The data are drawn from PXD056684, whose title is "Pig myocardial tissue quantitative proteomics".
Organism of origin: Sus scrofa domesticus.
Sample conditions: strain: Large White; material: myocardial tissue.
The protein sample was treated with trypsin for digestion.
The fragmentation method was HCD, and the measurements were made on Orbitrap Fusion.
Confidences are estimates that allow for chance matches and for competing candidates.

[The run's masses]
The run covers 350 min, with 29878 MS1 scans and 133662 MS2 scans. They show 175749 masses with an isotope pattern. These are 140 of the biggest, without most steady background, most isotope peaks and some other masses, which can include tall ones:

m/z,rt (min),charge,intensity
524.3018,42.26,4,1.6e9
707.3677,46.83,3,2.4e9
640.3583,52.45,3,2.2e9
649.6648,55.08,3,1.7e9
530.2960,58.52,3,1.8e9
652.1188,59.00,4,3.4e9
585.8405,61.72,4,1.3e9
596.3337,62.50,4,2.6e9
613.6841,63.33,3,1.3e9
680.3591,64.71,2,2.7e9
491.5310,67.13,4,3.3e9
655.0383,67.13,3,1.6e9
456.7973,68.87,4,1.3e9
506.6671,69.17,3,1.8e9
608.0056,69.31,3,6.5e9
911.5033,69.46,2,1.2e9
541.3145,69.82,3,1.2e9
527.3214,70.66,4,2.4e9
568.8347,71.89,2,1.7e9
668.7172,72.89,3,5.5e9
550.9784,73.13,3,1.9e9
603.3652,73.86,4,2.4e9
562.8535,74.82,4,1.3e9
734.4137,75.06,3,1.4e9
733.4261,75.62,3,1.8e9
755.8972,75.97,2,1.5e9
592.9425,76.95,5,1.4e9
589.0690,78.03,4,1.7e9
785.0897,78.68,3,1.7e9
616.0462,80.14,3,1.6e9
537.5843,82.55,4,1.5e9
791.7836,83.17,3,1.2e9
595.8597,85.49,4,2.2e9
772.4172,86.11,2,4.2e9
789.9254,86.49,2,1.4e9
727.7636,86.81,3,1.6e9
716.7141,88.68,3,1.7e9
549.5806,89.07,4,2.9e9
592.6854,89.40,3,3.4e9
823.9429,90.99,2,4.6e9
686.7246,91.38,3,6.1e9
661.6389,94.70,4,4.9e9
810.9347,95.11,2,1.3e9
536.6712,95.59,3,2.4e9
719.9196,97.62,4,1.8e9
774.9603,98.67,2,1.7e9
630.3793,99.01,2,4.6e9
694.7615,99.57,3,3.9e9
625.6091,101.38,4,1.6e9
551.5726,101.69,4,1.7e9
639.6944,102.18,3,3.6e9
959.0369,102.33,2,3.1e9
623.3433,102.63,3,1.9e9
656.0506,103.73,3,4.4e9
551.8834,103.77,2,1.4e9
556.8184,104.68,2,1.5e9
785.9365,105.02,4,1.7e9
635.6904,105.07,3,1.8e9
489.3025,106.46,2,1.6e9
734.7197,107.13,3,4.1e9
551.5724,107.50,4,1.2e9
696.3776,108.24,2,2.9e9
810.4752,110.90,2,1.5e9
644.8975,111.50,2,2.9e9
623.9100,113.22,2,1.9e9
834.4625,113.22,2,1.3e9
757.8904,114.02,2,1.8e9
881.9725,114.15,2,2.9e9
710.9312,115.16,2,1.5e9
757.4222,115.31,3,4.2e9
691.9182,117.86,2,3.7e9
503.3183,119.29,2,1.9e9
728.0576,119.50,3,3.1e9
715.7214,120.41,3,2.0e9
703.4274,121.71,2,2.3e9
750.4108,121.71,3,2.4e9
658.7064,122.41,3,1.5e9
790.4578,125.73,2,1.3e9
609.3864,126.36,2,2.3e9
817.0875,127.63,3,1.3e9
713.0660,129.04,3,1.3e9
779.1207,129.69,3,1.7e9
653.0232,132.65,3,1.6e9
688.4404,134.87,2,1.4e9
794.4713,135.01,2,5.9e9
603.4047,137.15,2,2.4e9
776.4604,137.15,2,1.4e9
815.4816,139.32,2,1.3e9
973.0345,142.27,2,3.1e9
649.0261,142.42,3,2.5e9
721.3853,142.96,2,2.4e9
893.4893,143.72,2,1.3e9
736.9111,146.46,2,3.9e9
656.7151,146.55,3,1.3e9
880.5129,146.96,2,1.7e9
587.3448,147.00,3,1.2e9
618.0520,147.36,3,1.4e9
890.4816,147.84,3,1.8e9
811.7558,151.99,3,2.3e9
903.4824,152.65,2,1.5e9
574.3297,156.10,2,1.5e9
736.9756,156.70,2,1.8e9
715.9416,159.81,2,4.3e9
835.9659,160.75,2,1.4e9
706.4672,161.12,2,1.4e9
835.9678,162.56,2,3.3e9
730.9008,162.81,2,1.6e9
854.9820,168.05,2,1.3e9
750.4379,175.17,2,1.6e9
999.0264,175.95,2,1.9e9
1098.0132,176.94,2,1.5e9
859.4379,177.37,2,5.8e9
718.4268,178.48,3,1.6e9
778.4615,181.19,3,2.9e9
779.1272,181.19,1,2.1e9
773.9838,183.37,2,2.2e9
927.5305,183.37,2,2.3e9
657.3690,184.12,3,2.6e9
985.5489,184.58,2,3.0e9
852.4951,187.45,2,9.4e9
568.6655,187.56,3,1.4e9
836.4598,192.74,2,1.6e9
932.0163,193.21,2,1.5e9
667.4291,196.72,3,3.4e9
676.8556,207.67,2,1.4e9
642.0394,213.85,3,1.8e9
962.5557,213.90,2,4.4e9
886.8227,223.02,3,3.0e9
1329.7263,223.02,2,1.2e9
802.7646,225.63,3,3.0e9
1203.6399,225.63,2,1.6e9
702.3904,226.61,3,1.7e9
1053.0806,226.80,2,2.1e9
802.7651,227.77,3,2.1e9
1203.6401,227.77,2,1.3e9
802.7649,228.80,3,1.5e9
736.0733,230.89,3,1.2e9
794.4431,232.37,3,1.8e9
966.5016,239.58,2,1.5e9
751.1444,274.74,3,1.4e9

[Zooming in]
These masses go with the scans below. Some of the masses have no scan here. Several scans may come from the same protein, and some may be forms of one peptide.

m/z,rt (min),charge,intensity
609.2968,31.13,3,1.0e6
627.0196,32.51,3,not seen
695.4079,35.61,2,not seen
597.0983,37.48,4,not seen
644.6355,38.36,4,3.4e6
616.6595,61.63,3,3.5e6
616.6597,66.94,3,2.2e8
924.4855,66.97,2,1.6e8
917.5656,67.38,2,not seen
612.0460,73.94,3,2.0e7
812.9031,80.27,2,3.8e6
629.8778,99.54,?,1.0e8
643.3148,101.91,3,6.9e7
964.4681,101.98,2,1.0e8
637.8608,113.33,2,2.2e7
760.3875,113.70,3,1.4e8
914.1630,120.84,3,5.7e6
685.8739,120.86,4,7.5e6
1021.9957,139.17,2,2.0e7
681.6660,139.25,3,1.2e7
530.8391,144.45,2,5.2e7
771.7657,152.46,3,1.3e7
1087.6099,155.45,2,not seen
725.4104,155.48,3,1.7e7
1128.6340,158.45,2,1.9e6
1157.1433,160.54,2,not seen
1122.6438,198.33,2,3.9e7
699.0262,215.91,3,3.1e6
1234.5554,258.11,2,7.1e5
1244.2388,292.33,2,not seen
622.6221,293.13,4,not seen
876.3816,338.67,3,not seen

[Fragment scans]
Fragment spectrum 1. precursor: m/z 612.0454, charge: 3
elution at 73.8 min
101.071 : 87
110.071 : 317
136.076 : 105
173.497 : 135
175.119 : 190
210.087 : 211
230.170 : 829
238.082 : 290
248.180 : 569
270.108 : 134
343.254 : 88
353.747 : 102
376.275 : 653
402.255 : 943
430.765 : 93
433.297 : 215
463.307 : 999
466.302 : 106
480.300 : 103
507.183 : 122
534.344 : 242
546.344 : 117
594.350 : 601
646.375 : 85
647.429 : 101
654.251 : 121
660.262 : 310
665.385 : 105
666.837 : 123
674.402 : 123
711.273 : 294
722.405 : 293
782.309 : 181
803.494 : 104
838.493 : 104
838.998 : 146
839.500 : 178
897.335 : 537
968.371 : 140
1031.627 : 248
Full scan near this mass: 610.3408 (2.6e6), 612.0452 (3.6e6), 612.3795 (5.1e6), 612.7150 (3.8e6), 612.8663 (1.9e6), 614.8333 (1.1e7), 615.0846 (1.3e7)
Interpreted peaks: 230.170 is whole tag, 376.275 is y1, 402.255 is b3^2, 430.765 is b4^2, 433.297 is y2, 480.300 is b5^2, 534.344 is y3, 594.350 is b7^2, 647.429 is y4, 1031.627 is y8
Candidates:
- [TMT6plex]-TK[TMT6plex]DGVVEITGK[TMT6plex] (0.99)
From: Heat shock protein beta-1 (HSPB1, Q5S1U1)

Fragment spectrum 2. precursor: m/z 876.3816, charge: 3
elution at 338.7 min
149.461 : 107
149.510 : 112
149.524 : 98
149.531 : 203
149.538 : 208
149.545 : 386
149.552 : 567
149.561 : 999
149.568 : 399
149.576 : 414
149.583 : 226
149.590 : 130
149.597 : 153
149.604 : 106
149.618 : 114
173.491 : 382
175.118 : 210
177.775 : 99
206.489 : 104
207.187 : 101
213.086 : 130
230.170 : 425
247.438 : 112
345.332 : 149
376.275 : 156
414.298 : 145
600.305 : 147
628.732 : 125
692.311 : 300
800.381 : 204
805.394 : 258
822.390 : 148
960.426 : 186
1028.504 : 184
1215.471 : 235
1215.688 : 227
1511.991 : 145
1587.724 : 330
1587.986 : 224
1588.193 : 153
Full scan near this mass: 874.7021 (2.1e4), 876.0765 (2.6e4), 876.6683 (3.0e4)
Interpreted peaks: -
Candidates: no peptide assigned

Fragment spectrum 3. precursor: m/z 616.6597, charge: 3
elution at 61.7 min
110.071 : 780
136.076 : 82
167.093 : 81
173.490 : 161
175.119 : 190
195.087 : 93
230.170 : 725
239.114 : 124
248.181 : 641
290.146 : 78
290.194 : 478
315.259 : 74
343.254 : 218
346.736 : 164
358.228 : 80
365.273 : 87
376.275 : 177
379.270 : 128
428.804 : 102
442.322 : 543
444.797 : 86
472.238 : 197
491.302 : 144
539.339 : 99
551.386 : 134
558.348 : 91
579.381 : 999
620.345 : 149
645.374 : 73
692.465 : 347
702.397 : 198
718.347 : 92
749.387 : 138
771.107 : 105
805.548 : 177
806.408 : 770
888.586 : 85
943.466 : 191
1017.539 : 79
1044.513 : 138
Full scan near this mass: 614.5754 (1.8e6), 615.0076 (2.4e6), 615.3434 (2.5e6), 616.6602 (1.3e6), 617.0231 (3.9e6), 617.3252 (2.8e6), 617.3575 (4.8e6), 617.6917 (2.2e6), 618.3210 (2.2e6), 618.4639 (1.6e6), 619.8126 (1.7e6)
Interpreted peaks: 175.119 is y1, 230.170 is whole tag, 290.146 is y2, 358.228 is b1, 558.348 is b3, 645.374 is b4, 702.397 is b5, 718.347 is y6, 1017.539 is b8
Candidates:
- [TMT6plex]-QLSSGVSEIQQTADR (0.90)
From: Heat shock protein beta-1 (HSPB1, Q5S1U1)

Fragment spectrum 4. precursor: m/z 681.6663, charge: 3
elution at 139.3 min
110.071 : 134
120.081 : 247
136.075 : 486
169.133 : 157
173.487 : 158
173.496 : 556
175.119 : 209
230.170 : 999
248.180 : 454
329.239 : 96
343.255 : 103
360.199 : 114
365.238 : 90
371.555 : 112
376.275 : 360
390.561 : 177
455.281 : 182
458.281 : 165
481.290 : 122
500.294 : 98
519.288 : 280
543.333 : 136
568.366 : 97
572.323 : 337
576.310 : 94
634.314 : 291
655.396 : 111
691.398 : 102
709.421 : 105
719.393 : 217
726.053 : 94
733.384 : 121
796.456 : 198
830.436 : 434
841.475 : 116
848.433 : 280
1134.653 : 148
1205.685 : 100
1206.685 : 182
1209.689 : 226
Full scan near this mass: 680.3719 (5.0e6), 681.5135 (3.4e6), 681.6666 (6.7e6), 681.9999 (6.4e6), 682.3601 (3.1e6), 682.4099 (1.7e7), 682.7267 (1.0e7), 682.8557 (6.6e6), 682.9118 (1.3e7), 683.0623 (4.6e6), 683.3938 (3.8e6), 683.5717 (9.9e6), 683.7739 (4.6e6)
Interpreted peaks: 120.081 is imm. F, 136.075 is imm. Y, 175.119 is y1, 230.170 is whole tag, 343.255 is b1, 458.281 is b2, 519.288 is y5, 572.323 is b3, 634.314 is y6, 691.398 is a4, 719.393 is b4, 733.384 is y7, 830.436 is y8, 848.433 is b5
Candidates:
- [TMT6plex]-IDNFEYSDPVDGSISR (0.99)
From: Phosphoglucomutase-1 (A0A480K2R3)

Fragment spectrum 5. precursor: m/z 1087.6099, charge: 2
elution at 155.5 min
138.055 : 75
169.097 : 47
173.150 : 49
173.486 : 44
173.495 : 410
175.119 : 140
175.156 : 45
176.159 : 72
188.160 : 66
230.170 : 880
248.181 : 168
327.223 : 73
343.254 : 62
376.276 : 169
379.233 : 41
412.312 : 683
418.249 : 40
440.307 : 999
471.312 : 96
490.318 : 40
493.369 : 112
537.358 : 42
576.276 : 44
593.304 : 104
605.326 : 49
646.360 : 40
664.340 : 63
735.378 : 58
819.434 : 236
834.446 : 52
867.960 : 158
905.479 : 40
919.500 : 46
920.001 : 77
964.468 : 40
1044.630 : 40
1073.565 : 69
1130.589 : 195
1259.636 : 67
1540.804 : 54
Interpreted peaks: 169.097 is int PA, 175.119 is y1, 230.170 is whole tag, 327.223 is b1, 379.233 is int PPAI, 412.312 is a2, 440.307 is b2, 537.358 is b3, 576.276 is y5-NH3, 593.304 is y5, 605.326 is int PPPAIE, 664.340 is y6, 735.378 is y7, 819.434 is y17^2, 834.446 is y8, 867.960 is y18^2, 905.479 is y9, 1044.630 is b8, 1073.565 is y11, 1130.589 is y12, 1259.636 is y13, 1540.804 is y16
Candidates:
- [TMT6plex]-PLPPPAIEGPAAVAAPAYSR (0.99)
From: Heat shock protein beta-1 (HSPB1, Q5S1U1)

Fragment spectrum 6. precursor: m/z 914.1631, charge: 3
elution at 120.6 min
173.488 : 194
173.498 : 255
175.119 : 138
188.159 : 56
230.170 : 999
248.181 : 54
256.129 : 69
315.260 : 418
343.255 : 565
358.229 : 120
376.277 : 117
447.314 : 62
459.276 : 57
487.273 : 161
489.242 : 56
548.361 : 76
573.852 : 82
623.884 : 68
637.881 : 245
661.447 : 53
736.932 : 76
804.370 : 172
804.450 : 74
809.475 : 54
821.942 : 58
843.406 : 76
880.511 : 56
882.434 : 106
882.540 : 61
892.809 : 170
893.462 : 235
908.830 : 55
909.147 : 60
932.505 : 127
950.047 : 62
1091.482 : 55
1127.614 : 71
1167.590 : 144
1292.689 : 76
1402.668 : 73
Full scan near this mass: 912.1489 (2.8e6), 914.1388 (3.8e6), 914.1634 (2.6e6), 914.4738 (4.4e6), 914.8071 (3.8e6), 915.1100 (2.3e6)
Interpreted peaks: 230.170 is whole tag, 358.229 is b1, 376.277 is y1, 459.276 is a2, 487.273 is b2, 809.475 is y5, 821.942 is b11^2, 843.406 is b6, 880.511 is y6, 1127.614 is y17^2
Candidates:
- [TMT6plex]-QEPGSDAEIK[TMT6plex]EFAAGYNVK[TMT6plex] (0.90)
From: Phospholipid hydroperoxide glutathione peroxidase (GPX4, P36968)

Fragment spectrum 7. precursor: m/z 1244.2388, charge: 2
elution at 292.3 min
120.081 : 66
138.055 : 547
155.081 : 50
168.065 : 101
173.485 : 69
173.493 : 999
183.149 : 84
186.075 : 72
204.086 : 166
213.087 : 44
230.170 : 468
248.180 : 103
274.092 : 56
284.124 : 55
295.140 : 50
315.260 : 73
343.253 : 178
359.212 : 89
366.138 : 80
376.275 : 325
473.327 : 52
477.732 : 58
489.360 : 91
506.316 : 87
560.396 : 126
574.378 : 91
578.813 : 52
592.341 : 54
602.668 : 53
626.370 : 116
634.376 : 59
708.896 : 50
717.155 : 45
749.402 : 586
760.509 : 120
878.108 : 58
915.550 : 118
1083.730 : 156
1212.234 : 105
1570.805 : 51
Interpreted peaks: 230.170 is whole tag, 315.260 is a1, 343.253 is b1, 376.275 is y1, 489.360 is y2, 506.316 is b2, 560.396 is y3, 634.376 is b3, 749.402 is b4, 760.509 is y5, 1083.730 is y8, 1212.234 is p-CH4SO^2
Candidates:
- [TMT6plex]-IYQDPQVM[Oxidation]LAPLISIALK[TMT6plex] (0.99)
From: Phosphoglucomutase-1 (A0A480K2R3)

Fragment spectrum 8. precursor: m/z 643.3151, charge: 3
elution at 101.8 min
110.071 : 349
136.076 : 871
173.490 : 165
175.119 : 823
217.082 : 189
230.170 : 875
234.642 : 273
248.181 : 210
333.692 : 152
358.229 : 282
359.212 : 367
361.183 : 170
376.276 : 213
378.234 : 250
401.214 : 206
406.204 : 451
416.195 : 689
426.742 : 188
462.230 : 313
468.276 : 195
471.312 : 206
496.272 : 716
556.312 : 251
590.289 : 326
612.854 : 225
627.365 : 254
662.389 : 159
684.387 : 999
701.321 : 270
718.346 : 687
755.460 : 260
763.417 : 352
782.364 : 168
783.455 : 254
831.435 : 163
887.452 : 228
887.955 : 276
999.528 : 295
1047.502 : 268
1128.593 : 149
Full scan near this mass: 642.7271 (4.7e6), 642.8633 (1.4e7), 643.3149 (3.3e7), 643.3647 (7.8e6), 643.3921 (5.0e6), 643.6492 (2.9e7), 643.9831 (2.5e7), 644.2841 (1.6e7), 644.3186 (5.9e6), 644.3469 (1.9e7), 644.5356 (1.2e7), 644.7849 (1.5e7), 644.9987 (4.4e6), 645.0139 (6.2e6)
Relative to scan 3, this peptide measures about 79.97 Da heavier. Shared peaks include scan 3's b1, y1 and y6. Moved by the same mass: that scan's b5 to 782.364.
Interpreted peaks: 175.119 is y1, 230.170 is whole tag, 358.229 is b1, 361.183 is y3, 462.230 is y4, 471.312 is b2, 590.289 is y5, 627.365 is b4-H3PO4, 684.387 is b5-H3PO4, 701.321 is y6-NH3, 718.346 is y6, 782.364 is b5, 783.455 is b6-H3PO4, 831.435 is y7, 999.528 is b8-H3PO4, 1047.502 is y9
Candidates:
- [TMT6plex]-QLS[Phospho]SGVSEIQQTADR (0.75)
- [TMT6plex]-QLSS[Phospho]GVSEIQQTADR (0.20)
These differ only in where the modification sits.
From: Heat shock protein beta-1 (HSPB1, Q5S1U1)

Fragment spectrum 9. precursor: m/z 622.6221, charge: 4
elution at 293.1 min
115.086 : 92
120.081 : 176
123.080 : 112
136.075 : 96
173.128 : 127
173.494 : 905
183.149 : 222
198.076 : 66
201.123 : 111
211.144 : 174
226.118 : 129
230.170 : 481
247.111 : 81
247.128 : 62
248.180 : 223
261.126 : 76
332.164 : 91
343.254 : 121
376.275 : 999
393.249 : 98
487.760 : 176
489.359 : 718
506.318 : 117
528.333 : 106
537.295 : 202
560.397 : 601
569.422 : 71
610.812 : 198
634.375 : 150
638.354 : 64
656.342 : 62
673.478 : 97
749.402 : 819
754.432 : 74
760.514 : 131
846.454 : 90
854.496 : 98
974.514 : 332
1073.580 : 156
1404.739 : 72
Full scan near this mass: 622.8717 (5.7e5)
The same neutral mass as scan 7, at another charge. Recurring here: scan 7's b1, b2, b3, b4, y1, y2, y3 and y5.
Interpreted peaks: 136.075 is imm. Y, 173.128 is int IS-CO, 183.149 is int PL-CO, 201.123 is int IS, 211.144 is int PL, 226.118 is int PQ, 230.170 is whole tag, 247.111 is int VM[Oxidation], 261.126 is int M[Oxidation]L, 332.164 is int M[Oxidation]LA, 343.254 is b1, 376.275 is y1, 489.359 is y2, 506.318 is b2, 560.397 is y3, 634.375 is b3, 656.342 is int PQVM[Oxidation]LA, 673.478 is y4, 749.402 is b4, 760.514 is y5, 846.454 is b5, 974.514 is b6, 1073.580 is b7, 1404.739 is b10
Candidates:
- [TMT6plex]-IYQDPQVM[Oxidation]LAPLISIALK[TMT6plex] (0.99)
From: Phosphoglucomutase-1 (A0A480K2R3)

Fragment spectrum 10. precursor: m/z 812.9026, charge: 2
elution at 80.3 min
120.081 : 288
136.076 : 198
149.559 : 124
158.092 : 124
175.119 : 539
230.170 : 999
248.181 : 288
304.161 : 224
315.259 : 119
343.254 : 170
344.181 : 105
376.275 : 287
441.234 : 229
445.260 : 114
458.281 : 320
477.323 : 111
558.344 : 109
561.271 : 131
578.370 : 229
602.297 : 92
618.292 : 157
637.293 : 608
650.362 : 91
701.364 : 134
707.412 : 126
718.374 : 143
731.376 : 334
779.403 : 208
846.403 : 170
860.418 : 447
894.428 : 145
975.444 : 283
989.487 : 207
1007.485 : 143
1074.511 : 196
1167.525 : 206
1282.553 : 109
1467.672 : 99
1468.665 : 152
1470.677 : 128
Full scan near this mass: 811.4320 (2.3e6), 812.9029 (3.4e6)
Interpreted peaks: 136.076 is imm. Y, 158.092 is y1-NH3, 175.119 is y1, 230.170 is whole tag, 315.259 is a1, 343.254 is b1, 458.281 is b2, 650.362 is y6, 731.376 is b5, 779.403 is y7, 846.403 is b6, 894.428 is y8, 975.444 is b7, 1074.511 is b8, 1167.525 is y11, 1282.553 is y12
Candidates:
- [TMT6plex]-LDASDDEVYAAAR (0.99)
From: Mitochondrial potassium channel ATP-binding subunit (ABCB8, A0A5G2RHS3)

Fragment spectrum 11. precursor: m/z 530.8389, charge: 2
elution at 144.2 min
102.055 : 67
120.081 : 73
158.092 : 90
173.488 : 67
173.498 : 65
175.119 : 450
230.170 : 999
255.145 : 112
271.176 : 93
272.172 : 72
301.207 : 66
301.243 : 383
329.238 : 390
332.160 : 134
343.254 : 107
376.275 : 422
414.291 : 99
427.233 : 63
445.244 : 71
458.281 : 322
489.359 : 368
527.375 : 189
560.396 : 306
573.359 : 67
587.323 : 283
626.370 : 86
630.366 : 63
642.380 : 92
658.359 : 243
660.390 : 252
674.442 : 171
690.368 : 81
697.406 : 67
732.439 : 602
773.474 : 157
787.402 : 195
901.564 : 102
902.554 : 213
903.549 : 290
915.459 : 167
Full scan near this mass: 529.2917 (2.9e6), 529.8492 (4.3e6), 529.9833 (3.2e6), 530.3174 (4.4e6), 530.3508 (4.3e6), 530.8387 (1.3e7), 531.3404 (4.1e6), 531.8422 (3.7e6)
Interpreted peaks: 120.081 is imm. F, 158.092 is y1-NH3, 175.119 is y1, 230.170 is whole tag, 271.176 is y2-NH3, 301.243 is a1, 329.238 is b1, 332.160 is int PFS, 445.244 is int PFSL, 573.359 is b3, 642.380 is b4-H2O, 660.390 is b4, 732.439 is y6, 773.474 is b5
Candidates:
- [TMT6plex]-VPFSLLR (0.99)
From: Heat shock protein beta-1 (HSPB1, Q5S1U1)

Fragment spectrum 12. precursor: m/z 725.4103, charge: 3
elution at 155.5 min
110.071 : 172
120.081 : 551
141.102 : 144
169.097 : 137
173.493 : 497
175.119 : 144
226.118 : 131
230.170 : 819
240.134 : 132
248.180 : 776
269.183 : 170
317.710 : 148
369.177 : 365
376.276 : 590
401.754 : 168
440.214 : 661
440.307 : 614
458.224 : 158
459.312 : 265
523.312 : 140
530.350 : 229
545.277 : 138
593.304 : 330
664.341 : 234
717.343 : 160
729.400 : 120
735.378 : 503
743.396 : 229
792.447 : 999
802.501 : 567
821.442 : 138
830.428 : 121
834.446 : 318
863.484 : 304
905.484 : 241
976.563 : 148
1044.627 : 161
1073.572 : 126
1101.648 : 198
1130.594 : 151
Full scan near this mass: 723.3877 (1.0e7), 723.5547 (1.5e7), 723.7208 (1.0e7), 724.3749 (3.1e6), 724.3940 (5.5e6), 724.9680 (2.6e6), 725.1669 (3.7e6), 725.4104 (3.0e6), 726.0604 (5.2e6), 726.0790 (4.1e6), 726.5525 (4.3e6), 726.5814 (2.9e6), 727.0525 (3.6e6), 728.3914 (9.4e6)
The same neutral mass as scan 5, at another charge and at about the same time. The peaks in common include scan 5's y1, y5, y6, y7, y8, y9, y11 and y12.
Interpreted peaks: 175.119 is y1, 226.118 is int GPA, 230.170 is whole tag, 240.134 is int PAA, 440.307 is b2, 593.304 is y5, 664.341 is y6, 735.378 is y7, 802.501 is b6, 834.446 is y8, 905.484 is y9, 1044.627 is b8, 1073.572 is y11, 1101.648 is b9, 1130.594 is y12
Candidates:
- [TMT6plex]-PLPPPAIEGPAAVAAPAYSR (0.99)
From: Heat shock protein beta-1 (HSPB1, Q5S1U1)

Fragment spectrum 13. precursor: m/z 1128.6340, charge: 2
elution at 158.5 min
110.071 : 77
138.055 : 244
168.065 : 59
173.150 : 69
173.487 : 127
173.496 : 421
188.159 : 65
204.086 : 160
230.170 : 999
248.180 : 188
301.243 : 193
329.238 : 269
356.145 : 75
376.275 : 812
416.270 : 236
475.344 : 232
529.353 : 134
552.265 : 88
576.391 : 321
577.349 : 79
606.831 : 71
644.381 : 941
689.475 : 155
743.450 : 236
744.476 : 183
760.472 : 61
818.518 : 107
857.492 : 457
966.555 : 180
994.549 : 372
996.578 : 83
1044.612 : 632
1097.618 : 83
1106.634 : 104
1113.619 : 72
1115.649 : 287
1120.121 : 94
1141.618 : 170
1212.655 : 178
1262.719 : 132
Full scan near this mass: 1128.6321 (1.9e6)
Interpreted peaks: 110.071 is imm. H, 230.170 is whole tag, 301.243 is a1, 329.238 is b1, 356.145 is int PEE, 376.275 is y1, 416.270 is b2, 475.344 is y2, 529.353 is b3, 576.391 is y3, 606.831 is b9^2, 644.381 is b4, 689.475 is y4, 743.450 is b5, 818.518 is y5, 857.492 is b6, 966.555 is a7, 994.549 is b7, 1044.612 is y7, 1113.619 is a8, 1115.649 is y8, 1120.121 is p-NH3^2, 1141.618 is b8, 1212.655 is b9, 1262.719 is y9
Candidates:
- [TMT6plex]-VSLDVNHFAPEELTVK[TMT6plex] (0.99)
From: Heat shock protein beta-1 (HSPB1, Q5S1U1)

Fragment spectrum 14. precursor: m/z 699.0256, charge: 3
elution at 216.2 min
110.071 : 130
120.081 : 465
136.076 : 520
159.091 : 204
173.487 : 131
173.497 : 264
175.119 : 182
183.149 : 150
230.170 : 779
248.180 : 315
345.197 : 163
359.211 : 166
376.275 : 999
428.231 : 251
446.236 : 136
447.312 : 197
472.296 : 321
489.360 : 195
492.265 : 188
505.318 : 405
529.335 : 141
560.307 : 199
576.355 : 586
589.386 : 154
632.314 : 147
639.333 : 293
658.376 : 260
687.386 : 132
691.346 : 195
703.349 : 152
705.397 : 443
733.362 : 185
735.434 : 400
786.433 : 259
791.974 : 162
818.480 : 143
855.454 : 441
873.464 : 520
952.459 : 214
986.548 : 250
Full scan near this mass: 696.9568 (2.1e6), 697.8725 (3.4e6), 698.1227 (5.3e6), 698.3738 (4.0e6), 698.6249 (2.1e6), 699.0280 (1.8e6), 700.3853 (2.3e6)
Interpreted peaks: 120.081 is imm. F, 159.091 is imm. W, 175.119 is y1, 230.170 is whole tag, 345.197 is b1, 446.236 is y4, 492.265 is b2, 632.314 is y5, 639.333 is b3, 733.362 is y6, 952.459 is b6
Candidates:
- [TMT6plex]-DFFPSEPLTVTWSPSR (0.99)
From: IgM (A0A480QMR6)

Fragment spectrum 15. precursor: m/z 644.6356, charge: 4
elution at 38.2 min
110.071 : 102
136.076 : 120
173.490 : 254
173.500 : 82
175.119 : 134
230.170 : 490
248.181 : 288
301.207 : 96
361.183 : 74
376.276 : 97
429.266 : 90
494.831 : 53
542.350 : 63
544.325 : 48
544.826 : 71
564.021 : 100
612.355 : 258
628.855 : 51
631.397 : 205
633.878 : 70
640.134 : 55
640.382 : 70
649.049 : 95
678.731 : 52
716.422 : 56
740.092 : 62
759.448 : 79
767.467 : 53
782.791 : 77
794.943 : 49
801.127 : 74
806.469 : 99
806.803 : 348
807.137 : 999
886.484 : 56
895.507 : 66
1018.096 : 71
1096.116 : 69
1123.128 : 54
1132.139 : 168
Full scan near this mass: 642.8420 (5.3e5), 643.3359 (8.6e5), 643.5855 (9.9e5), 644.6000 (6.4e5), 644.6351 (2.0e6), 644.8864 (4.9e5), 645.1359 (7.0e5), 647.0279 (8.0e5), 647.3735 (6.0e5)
Interpreted peaks: 230.170 is whole tag, 301.207 is b1, 376.276 is y1, 429.266 is b2, 494.831 is y5^2, 542.350 is b3, 564.021 is y10^3, 631.397 is y4, 640.134 is p-H2O^4, 640.382 is p-NH3^4, 649.049 is b13^3, 678.731 is y14^3, 716.422 is y15^3, 886.484 is b7
Candidates:
- [TMT6plex]-AQLGGTEAGK[TMT6plex]SEK[TMT6plex]PGTK[TMT6plex] (0.90)
From: Heat shock protein beta-1 (HSPB1, Q5S1U1)

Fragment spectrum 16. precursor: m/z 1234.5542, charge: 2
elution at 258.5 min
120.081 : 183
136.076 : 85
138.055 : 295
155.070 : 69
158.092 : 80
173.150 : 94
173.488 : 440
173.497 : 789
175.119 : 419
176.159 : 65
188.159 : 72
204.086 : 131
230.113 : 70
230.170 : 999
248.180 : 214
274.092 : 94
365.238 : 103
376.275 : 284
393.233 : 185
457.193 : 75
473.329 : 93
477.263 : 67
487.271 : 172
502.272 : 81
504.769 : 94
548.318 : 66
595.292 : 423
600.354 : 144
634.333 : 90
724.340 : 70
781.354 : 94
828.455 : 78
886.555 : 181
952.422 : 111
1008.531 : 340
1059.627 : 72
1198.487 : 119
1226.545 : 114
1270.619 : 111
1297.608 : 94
Interpreted peaks: 120.081 is imm. F, 136.076 is imm. Y, 158.092 is y1-NH3, 175.119 is y1, 230.170 is whole tag, 365.238 is a1, 393.233 is b1, 595.292 is b3, 634.333 is y5, 724.340 is b4, 781.354 is b5, 952.422 is b7, 1008.531 is y8, 1198.487 is b9, 1270.619 is y10
Candidates:
- [TMT6plex]-YSDEGGNMDFDNFISC[Carbamidomethyl]LVR (0.99)
From: Calpain small subunit 1 (CAPNS1, P04574)

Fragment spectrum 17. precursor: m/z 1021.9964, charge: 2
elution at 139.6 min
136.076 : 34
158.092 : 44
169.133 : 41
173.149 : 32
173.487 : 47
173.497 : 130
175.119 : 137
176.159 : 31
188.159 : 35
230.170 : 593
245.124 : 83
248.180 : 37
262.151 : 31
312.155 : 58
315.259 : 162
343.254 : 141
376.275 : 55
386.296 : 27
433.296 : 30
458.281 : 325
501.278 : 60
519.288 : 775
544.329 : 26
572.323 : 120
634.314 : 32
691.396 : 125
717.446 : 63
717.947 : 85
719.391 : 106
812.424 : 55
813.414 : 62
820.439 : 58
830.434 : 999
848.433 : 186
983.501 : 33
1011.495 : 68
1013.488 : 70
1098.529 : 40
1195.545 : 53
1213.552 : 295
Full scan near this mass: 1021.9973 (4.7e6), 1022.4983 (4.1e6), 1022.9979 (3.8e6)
Same neutral mass as scan 4, at another charge and at about the same time. The peaks in common include that scan's b2, b3, b4, b5, y1, y5, y6 and y8.
Interpreted peaks: 136.076 is imm. Y, 158.092 is y1-NH3, 175.119 is y1, 230.170 is whole tag, 245.124 is y2-NH3, 262.151 is y2, 312.155 is int DPV, 315.259 is a1, 343.254 is b1, 458.281 is b2, 501.278 is y5-H2O, 519.288 is y5, 544.329 is a3, 572.323 is b3, 634.314 is y6, 691.396 is a4, 719.391 is b4, 812.424 is y8-H2O, 813.414 is y8-NH3, 820.439 is a5, 830.434 is y8, 848.433 is b5, 983.501 is a6, 1011.495 is b6, 1013.488 is p-NH3^2, 1098.529 is b7, 1213.552 is b8
Candidates:
- [TMT6plex]-IDNFEYSDPVDGSISR (0.99)
From: Phosphoglucomutase-1 (A0A480K2R3)

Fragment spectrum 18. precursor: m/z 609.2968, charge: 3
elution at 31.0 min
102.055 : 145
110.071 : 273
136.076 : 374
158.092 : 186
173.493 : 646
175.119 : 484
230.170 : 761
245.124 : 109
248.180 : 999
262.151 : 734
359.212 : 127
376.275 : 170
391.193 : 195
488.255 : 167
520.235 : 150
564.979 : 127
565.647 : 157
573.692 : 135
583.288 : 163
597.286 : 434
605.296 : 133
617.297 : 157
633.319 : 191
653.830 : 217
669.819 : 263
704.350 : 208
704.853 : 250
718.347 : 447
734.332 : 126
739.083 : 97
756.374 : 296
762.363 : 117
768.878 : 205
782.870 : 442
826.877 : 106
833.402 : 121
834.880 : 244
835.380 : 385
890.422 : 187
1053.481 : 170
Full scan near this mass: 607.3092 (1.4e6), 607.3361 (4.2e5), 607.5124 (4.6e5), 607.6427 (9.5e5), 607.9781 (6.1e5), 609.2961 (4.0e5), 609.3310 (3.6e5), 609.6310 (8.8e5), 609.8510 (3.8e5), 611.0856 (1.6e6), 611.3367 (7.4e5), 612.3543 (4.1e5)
Interpreted peaks: 102.055 is imm. E, 136.076 is imm. Y, 158.092 is y1-NH3, 175.119 is y1, 230.170 is whole tag, 245.124 is y2-NH3, 262.151 is y2, 359.212 is b1, 391.193 is y3, 488.255 is b2, 520.235 is y4, 597.286 is b8^2, 605.296 is y10^2, 617.297 is b3, 633.319 is y5, 653.830 is b9^2, 669.819 is y11^2, 718.347 is b10^2, 734.332 is y12^2, 756.374 is b4-NH3, 762.363 is y6, 782.870 is b11^2, 833.402 is y7, 890.422 is y8, 1053.481 is y9
Candidates:
- [TMT6plex]-EEERYGAELEESR (0.99)
From: Mitochondrial potassium channel ATP-binding subunit (ABCB8, A0A5G2RHS3)

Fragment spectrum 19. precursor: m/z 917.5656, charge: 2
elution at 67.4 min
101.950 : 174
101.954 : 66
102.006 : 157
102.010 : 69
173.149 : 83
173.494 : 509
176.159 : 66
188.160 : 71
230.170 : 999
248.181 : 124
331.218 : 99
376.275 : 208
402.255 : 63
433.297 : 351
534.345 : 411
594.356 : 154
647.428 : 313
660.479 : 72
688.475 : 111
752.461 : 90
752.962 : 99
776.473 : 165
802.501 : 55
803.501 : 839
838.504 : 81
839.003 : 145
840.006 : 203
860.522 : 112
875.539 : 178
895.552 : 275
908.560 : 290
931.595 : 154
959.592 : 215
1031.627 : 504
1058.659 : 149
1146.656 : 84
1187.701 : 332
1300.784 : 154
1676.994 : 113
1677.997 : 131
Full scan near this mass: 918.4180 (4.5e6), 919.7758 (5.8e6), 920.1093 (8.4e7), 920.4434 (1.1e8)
Same neutral mass as scan 1, at another charge, but 6 min earlier. Recurring here: that scan's b7^2, y1, y2, y3, y4 and y8.
Interpreted peaks: 230.170 is whole tag, 331.218 is b1, 376.275 is y1, 433.297 is y2, 534.345 is y3, 594.356 is b7^2, 647.428 is y4, 660.479 is a2, 688.475 is b2, 752.461 is y10^2, 752.962 is y10^2 isotope, 776.473 is y5, 803.501 is b3, 860.522 is b4, 875.539 is y6, 908.560 is p-H2O^2, 931.595 is a5, 959.592 is b5, 1031.627 is y8, 1058.659 is b6, 1146.656 is y9, 1187.701 is b7, 1300.784 is b8
Candidates:
- [TMT6plex]-TK[TMT6plex]DGVVEITGK[TMT6plex] (0.99)
From: Heat shock protein beta-1 (HSPB1, Q5S1U1)

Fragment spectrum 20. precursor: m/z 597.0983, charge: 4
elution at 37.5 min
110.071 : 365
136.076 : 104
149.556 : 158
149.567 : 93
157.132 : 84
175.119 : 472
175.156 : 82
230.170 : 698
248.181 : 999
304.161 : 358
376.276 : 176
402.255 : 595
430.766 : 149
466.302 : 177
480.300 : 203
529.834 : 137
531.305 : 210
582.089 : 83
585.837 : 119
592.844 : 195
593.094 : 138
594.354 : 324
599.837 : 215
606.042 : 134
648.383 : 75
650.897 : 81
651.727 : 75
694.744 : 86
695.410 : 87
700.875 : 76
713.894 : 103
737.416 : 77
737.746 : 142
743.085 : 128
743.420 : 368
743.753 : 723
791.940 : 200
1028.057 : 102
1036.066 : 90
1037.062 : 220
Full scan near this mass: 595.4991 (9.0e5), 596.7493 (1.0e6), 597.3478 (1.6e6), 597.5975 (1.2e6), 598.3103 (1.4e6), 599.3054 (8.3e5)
Relative to scan 1, the neutral mass is about 551.25 Da heavier. The peaks in common include that scan's b3^2, b4^2, b5^2 and b7^2.
Interpreted peaks: 110.071 is imm. H, 175.119 is y1, 230.170 is whole tag, 304.161 is y2, 402.255 is b3^2, 430.766 is b4^2, 480.300 is b5^2, 529.834 is b6^2, 585.837 is b7-NH3^2, 592.844 is p-NH3^4, 593.094 is p-NH3^4 isotope, 594.354 is b7^2, 599.837 is y8^2, 606.042 is b11^3, 650.897 is b8^2, 651.727 is b12^3, 694.744 is b13^3, 713.894 is y10^2, 791.940 is y12^2
Candidates:
- [TMT6plex]-TK[TMT6plex]DGVVEITGK[TMT6plex]HEER (0.99)
From: Heat shock protein beta-1 (HSPB1, Q5S1U1)

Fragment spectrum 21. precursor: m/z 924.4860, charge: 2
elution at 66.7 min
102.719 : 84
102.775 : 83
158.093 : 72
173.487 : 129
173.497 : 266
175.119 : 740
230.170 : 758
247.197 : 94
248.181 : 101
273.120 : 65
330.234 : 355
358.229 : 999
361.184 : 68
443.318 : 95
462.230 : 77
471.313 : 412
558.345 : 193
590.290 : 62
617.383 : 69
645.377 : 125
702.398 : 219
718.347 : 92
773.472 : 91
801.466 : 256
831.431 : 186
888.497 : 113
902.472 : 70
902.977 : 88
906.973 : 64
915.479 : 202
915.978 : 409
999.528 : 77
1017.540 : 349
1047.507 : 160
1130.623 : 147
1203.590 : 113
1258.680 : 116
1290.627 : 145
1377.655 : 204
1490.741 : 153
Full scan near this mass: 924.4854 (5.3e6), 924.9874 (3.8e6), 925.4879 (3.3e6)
Same neutral mass as scan 3, at another charge, but 5 min later. Recurring here: that scan's b1, b3, b4, b5, b8, y1 and y6.
Interpreted peaks: 158.093 is y1-NH3, 175.119 is y1, 230.170 is whole tag, 273.120 is y2-NH3, 330.234 is a1, 358.229 is b1, 361.184 is y3, 443.318 is a2, 462.230 is y4, 471.313 is b2, 558.345 is b3, 590.290 is y5, 617.383 is a4, 645.377 is b4, 702.398 is b5, 718.347 is y6, 773.472 is a6, 801.466 is b6, 831.431 is y7, 888.497 is b7, 915.479 is p-H2O^2, 915.978 is p-NH3^2, 999.528 is b8-H2O, 1017.540 is b8, 1047.507 is y9, 1130.623 is b9, 1203.590 is y11, 1258.680 is b10, 1290.627 is y12, 1377.655 is y13, 1490.741 is y14
Candidates:
- [TMT6plex]-QLSSGVSEIQQTADR (0.99)
From: Heat shock protein beta-1 (HSPB1, Q5S1U1)

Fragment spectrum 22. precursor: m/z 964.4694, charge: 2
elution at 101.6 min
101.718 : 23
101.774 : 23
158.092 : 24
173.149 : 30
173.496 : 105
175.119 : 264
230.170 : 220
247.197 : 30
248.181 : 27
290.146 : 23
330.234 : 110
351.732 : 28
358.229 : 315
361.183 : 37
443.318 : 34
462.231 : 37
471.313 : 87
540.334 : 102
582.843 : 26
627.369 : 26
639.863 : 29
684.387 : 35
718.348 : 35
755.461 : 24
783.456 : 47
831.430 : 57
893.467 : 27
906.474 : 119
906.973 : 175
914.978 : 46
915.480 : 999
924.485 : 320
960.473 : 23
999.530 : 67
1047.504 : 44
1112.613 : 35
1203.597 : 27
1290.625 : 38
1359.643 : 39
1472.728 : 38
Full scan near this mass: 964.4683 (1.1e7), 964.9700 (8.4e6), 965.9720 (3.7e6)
Relative to scan 21, this peptide measures about 79.97 Da heavier. Shared peaks include that scan's y1, y3, y4, y6, y7, y9, y11 and y12.
Interpreted peaks: 158.092 is y1-NH3, 175.119 is y1, 230.170 is whole tag, 290.146 is y2, 330.234 is a1, 358.229 is b1, 361.183 is y3, 443.318 is a2, 462.231 is y4, 471.313 is b2, 540.334 is b3-H3PO4, 627.369 is b4-H3PO4, 684.387 is b5-H3PO4, 718.348 is y6, 783.456 is b6-H3PO4, 831.430 is y7, 915.480 is p-H3PO4^2, 960.473 is y8, 999.530 is b8-H3PO4, 1047.504 is y9, 1112.613 is b9-H3PO4, 1203.597 is y11, 1290.625 is y12, 1359.643 is y13-H3PO4, 1472.728 is y14-H3PO4
Candidates:
- [TMT6plex]-QLS[Phospho]SGVSEIQQTADR (0.98)
From: Heat shock protein beta-1 (HSPB1, Q5S1U1)

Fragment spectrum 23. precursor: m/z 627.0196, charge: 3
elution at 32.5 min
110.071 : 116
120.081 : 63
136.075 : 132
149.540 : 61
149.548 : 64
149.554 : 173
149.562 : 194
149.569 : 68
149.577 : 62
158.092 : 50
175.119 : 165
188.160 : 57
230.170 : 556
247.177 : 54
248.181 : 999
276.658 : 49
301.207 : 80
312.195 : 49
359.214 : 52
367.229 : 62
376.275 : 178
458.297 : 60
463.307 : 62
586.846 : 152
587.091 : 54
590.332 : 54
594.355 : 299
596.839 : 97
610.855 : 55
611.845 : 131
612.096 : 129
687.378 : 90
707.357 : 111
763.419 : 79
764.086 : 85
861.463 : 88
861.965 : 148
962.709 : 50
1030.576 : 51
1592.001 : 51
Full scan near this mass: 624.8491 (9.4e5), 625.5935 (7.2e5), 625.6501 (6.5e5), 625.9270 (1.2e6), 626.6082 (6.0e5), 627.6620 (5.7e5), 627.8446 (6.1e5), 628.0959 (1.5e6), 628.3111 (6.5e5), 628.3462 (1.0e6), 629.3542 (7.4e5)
Interpreted peaks: 136.075 is imm. Y, 158.092 is y1-NH3, 175.119 is y1, 230.170 is whole tag, 301.207 is b1, 586.846 is y9^2, 596.839 is b6^2, 687.378 is y7, 707.357 is b4
Candidates:
- [TMT6plex]-AYQDQK[TMT6plex]PGTSGLR (0.90)
From: Phosphoglucomutase-1 (A0A480K2R3)

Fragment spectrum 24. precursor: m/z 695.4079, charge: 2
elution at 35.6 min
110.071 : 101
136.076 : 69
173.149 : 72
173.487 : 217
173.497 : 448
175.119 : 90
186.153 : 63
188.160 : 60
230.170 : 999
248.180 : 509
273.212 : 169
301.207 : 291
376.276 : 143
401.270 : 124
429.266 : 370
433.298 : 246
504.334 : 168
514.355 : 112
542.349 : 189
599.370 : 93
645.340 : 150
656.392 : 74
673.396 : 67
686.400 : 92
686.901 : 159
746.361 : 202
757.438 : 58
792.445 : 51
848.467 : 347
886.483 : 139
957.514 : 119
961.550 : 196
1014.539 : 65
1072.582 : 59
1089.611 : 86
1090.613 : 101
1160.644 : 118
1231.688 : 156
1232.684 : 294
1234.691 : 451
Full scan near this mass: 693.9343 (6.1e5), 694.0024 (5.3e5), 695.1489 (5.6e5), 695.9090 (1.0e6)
Against scan 15, this peptide measures about 1185.71 Da lighter. Recurring here: that scan's b1, b2, b3, b7 and y1.
Interpreted peaks: 230.170 is whole tag, 273.212 is a1, 301.207 is b1, 376.276 is y1, 401.270 is a2, 429.266 is b2, 433.298 is y2, 504.334 is y3, 514.355 is a3, 542.349 is b3, 599.370 is b4, 656.392 is b5, 686.400 is p-H2O^2, 686.901 is p-NH3^2, 757.438 is b6, 848.467 is y7, 886.483 is b7, 957.514 is b8, 961.550 is y8, 1014.539 is b9, 1072.582 is y9-NH3, 1089.611 is y9, 1090.613 is y9 isotope
Candidates:
- [TMT6plex]-AQLGGTEAGK[TMT6plex] (0.99)
From: Heat shock protein beta-1 (HSPB1, Q5S1U1)

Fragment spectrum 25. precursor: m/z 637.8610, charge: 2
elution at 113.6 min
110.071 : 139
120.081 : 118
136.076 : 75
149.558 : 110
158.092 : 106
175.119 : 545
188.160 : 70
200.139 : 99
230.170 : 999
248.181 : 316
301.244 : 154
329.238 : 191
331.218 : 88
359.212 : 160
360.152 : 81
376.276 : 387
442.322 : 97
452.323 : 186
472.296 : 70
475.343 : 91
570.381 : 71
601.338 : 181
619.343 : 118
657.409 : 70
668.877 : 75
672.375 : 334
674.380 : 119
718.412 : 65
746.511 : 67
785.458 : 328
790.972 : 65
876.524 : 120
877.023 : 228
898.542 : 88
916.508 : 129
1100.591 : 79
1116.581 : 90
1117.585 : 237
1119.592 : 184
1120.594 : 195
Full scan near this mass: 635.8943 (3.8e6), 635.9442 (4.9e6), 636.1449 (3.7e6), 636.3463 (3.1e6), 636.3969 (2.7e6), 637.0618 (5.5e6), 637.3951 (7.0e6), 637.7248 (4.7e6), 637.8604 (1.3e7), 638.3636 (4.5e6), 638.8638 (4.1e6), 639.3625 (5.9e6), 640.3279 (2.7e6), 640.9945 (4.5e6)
Interpreted peaks: 158.092 is y1-NH3, 175.119 is y1, 230.170 is whole tag, 331.218 is a1, 359.212 is b1, 360.152 is y3-NH3, 472.296 is b2, 601.338 is b3, 672.375 is b4, 674.380 is y6, 785.458 is b5, 898.542 is b6, 916.508 is y8, 1100.591 is b8
Candidates:
- [TMT6plex]-ELEALISDR (0.99)
From: Phosphoglucomutase-1 (A0A480K2R3)

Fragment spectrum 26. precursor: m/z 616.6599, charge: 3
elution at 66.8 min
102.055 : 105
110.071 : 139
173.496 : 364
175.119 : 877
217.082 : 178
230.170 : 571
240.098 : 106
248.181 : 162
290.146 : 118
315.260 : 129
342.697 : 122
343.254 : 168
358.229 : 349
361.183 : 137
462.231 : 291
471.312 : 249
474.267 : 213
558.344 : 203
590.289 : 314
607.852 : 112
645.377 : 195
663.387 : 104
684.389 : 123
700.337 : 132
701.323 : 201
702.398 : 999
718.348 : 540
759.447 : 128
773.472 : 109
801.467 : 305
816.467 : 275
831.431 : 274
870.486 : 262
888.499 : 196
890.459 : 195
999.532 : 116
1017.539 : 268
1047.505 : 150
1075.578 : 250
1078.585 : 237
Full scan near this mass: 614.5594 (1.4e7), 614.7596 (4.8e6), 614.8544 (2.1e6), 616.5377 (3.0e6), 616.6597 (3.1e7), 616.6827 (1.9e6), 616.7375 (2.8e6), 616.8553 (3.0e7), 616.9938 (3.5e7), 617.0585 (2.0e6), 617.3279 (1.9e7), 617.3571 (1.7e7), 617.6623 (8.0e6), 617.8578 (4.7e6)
The same neutral mass as scan 21, at another charge and at about the same time. Shared peaks include that scan's b8, y1, y3, y4, y5, y6, y7 and y9.
Interpreted peaks: 102.055 is imm. E, 175.119 is y1, 217.082 is int SE, 230.170 is whole tag, 290.146 is y2, 358.229 is b1, 361.183 is y3, 462.231 is y4, 471.312 is b2, 558.344 is b3, 590.289 is y5, 645.377 is b4, 684.389 is b5-H2O, 700.337 is y6-H2O, 701.323 is y6-NH3, 702.398 is b5, 718.348 is y6, 773.472 is a6, 801.467 is b6, 831.431 is y7, 870.486 is b7-H2O, 888.499 is b7, 999.532 is b8-H2O, 1017.539 is b8, 1047.505 is y9
Candidates:
- [TMT6plex]-QLSSGVSEIQQTADR (0.99)
From: Heat shock protein beta-1 (HSPB1, Q5S1U1)

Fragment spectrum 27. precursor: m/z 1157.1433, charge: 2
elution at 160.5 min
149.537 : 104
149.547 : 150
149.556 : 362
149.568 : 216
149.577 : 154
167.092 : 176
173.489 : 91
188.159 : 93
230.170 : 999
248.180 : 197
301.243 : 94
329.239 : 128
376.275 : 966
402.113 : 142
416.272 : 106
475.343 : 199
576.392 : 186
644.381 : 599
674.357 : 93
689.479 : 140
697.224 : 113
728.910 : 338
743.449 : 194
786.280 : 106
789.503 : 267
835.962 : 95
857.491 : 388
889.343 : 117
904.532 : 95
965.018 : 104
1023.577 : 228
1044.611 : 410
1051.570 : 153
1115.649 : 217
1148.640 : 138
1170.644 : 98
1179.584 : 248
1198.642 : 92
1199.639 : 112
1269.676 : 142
Compared with scan 13, this peptide measures about 57.02 Da heavier. Shared peaks include that scan's b5, b6, y1, y2, y3, y4, y7 and y8. Shifted by that mass: scan 13's b7 to 1051.570, b8 to 1198.642, b9 to 1269.676.
Interpreted peaks: 230.170 is whole tag, 301.243 is a1, 329.239 is b1, 376.275 is y1, 416.272 is b2, 475.343 is y2, 576.392 is y3, 644.381 is b4, 689.479 is y4, 743.449 is b5, 857.491 is b6, 1023.577 is a7, 1044.611 is y7, 1051.570 is b7, 1115.649 is y8, 1148.640 is p-NH3^2, 1170.644 is a8, 1198.642 is b8, 1199.639 is b8 isotope, 1269.676 is b9
Candidates:
- [TMT6plex]-VSLDVNH[Carbamidomethyl]FAPEELTVK[TMT6plex] (0.90)
From: Heat shock protein beta-1 (HSPB1, Q5S1U1)

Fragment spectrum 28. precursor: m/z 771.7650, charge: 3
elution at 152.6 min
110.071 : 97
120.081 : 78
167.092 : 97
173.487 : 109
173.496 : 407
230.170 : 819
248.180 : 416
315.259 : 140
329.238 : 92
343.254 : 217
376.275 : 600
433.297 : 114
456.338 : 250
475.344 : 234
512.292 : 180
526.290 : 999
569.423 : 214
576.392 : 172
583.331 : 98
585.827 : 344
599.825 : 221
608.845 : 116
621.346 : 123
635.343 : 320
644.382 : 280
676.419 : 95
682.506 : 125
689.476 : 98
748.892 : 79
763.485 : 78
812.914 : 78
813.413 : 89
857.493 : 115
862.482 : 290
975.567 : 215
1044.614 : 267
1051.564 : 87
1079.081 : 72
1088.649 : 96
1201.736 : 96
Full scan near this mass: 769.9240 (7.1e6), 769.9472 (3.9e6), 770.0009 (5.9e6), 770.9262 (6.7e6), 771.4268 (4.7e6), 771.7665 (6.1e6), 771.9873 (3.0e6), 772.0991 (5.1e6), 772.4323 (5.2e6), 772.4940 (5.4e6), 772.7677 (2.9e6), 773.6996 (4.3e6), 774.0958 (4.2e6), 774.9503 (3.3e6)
The same neutral mass as scan 27, in a different charge state, but 8 min earlier. Shared peaks include that scan's b4, b6, b7, y1, y2, y3, y4 and y7.
Interpreted peaks: 110.071 is imm. H, 120.081 is imm. F, 230.170 is whole tag, 329.238 is b1, 376.275 is y1, 475.344 is y2, 526.290 is b7^2, 576.392 is y3, 599.825 is b8^2, 635.343 is b9^2, 644.382 is b4, 689.476 is y4, 812.914 is b12^2, 813.413 is b12^2 isotope, 857.493 is b6, 1044.614 is y7, 1051.564 is b7
Candidates:
- [TMT6plex]-VSLDVNH[Carbamidomethyl]FAPEELTVK[TMT6plex] (0.90)
From: Heat shock protein beta-1 (HSPB1, Q5S1U1)

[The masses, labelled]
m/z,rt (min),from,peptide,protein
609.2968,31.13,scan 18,[TMT6plex]-EEERYGAELEESR,ABCB8
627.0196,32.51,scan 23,[TMT6plex]-AYQDQK[TMT6plex]PGTSGLR,Phosphoglucomutase-1 (A0A480K2R3)
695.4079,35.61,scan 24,[TMT6plex]-AQLGGTEAGK[TMT6plex],HSPB1
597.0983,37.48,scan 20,[TMT6plex]-TK[TMT6plex]DGVVEITGK[TMT6plex]HEER,HSPB1
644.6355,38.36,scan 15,[TMT6plex]-AQLGGTEAGK[TMT6plex]SEK[TMT6plex]PGTK[TMT6plex],HSPB1
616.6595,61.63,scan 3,[TMT6plex]-QLSSGVSEIQQTADR,HSPB1
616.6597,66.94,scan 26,[TMT6plex]-QLSSGVSEIQQTADR,HSPB1
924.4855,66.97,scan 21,[TMT6plex]-QLSSGVSEIQQTADR,HSPB1
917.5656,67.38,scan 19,[TMT6plex]-TK[TMT6plex]DGVVEITGK[TMT6plex],HSPB1
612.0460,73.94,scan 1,[TMT6plex]-TK[TMT6plex]DGVVEITGK[TMT6plex],HSPB1
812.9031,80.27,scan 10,[TMT6plex]-LDASDDEVYAAAR,ABCB8
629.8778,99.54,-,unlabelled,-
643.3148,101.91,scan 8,[TMT6plex]-QLS[Phospho]SGVSEIQQTADR (site uncertain),HSPB1
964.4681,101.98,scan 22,[TMT6plex]-QLS[Phospho]SGVSEIQQTADR,HSPB1
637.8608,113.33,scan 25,[TMT6plex]-ELEALISDR,Phosphoglucomutase-1 (A0A480K2R3)
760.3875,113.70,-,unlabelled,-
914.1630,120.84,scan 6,[TMT6plex]-QEPGSDAEIK[TMT6plex]EFAAGYNVK[TMT6plex],GPX4
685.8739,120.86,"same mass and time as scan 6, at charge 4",[TMT6plex]-QEPGSDAEIK[TMT6plex]EFAAGYNVK[TMT6plex],GPX4
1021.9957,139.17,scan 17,[TMT6plex]-IDNFEYSDPVDGSISR,Phosphoglucomutase-1 (A0A480K2R3)
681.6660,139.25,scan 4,[TMT6plex]-IDNFEYSDPVDGSISR,Phosphoglucomutase-1 (A0A480K2R3)
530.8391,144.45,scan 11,[TMT6plex]-VPFSLLR,HSPB1
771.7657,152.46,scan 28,[TMT6plex]-VSLDVNH[Carbamidomethyl]FAPEELTVK[TMT6plex],HSPB1
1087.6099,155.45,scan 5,[TMT6plex]-PLPPPAIEGPAAVAAPAYSR,HSPB1
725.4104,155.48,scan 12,[TMT6plex]-PLPPPAIEGPAAVAAPAYSR,HSPB1
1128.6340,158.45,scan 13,[TMT6plex]-VSLDVNHFAPEELTVK[TMT6plex],HSPB1
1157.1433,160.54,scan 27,[TMT6plex]-VSLDVNH[Carbamidomethyl]FAPEELTVK[TMT6plex],HSPB1
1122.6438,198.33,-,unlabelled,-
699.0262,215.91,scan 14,[TMT6plex]-DFFPSEPLTVTWSPSR,IgM (A0A480QMR6)
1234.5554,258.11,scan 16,[TMT6plex]-YSDEGGNMDFDNFISC[Carbamidomethyl]LVR,CAPNS1
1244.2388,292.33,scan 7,[TMT6plex]-IYQDPQVM[Oxidation]LAPLISIALK[TMT6plex],Phosphoglucomutase-1 (A0A480K2R3)
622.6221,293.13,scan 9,[TMT6plex]-IYQDPQVM[Oxidation]LAPLISIALK[TMT6plex],Phosphoglucomutase-1 (A0A480K2R3)
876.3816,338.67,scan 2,unlabelled,-

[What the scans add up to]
- Scans 1, 3, 5, 8, 11, 12, 13, 15, 19, 20, 21, 22, 24, 26, 27 and 28: 8 peptides of Heat shock protein beta-1 (HSPB1, Q5S1U1). These scans cover residues 6-12, 58-77, 82-96, 99-129 and 191-207 of its 207 residues.
- Scans 4, 7, 9, 17, 23 and 25: 4 peptides of Phosphoglucomutase-1 (A0A480K2R3). These scans cover residues 39-51, 472-480, 499-514 and 556-573 of its 590 residues.
- Scans 10 and 18: 2 peptides of Mitochondrial potassium channel ATP-binding subunit (ABCB8, A0A5G2RHS3). These scans cover residues 412-424 and 633-645 of its 789 residues.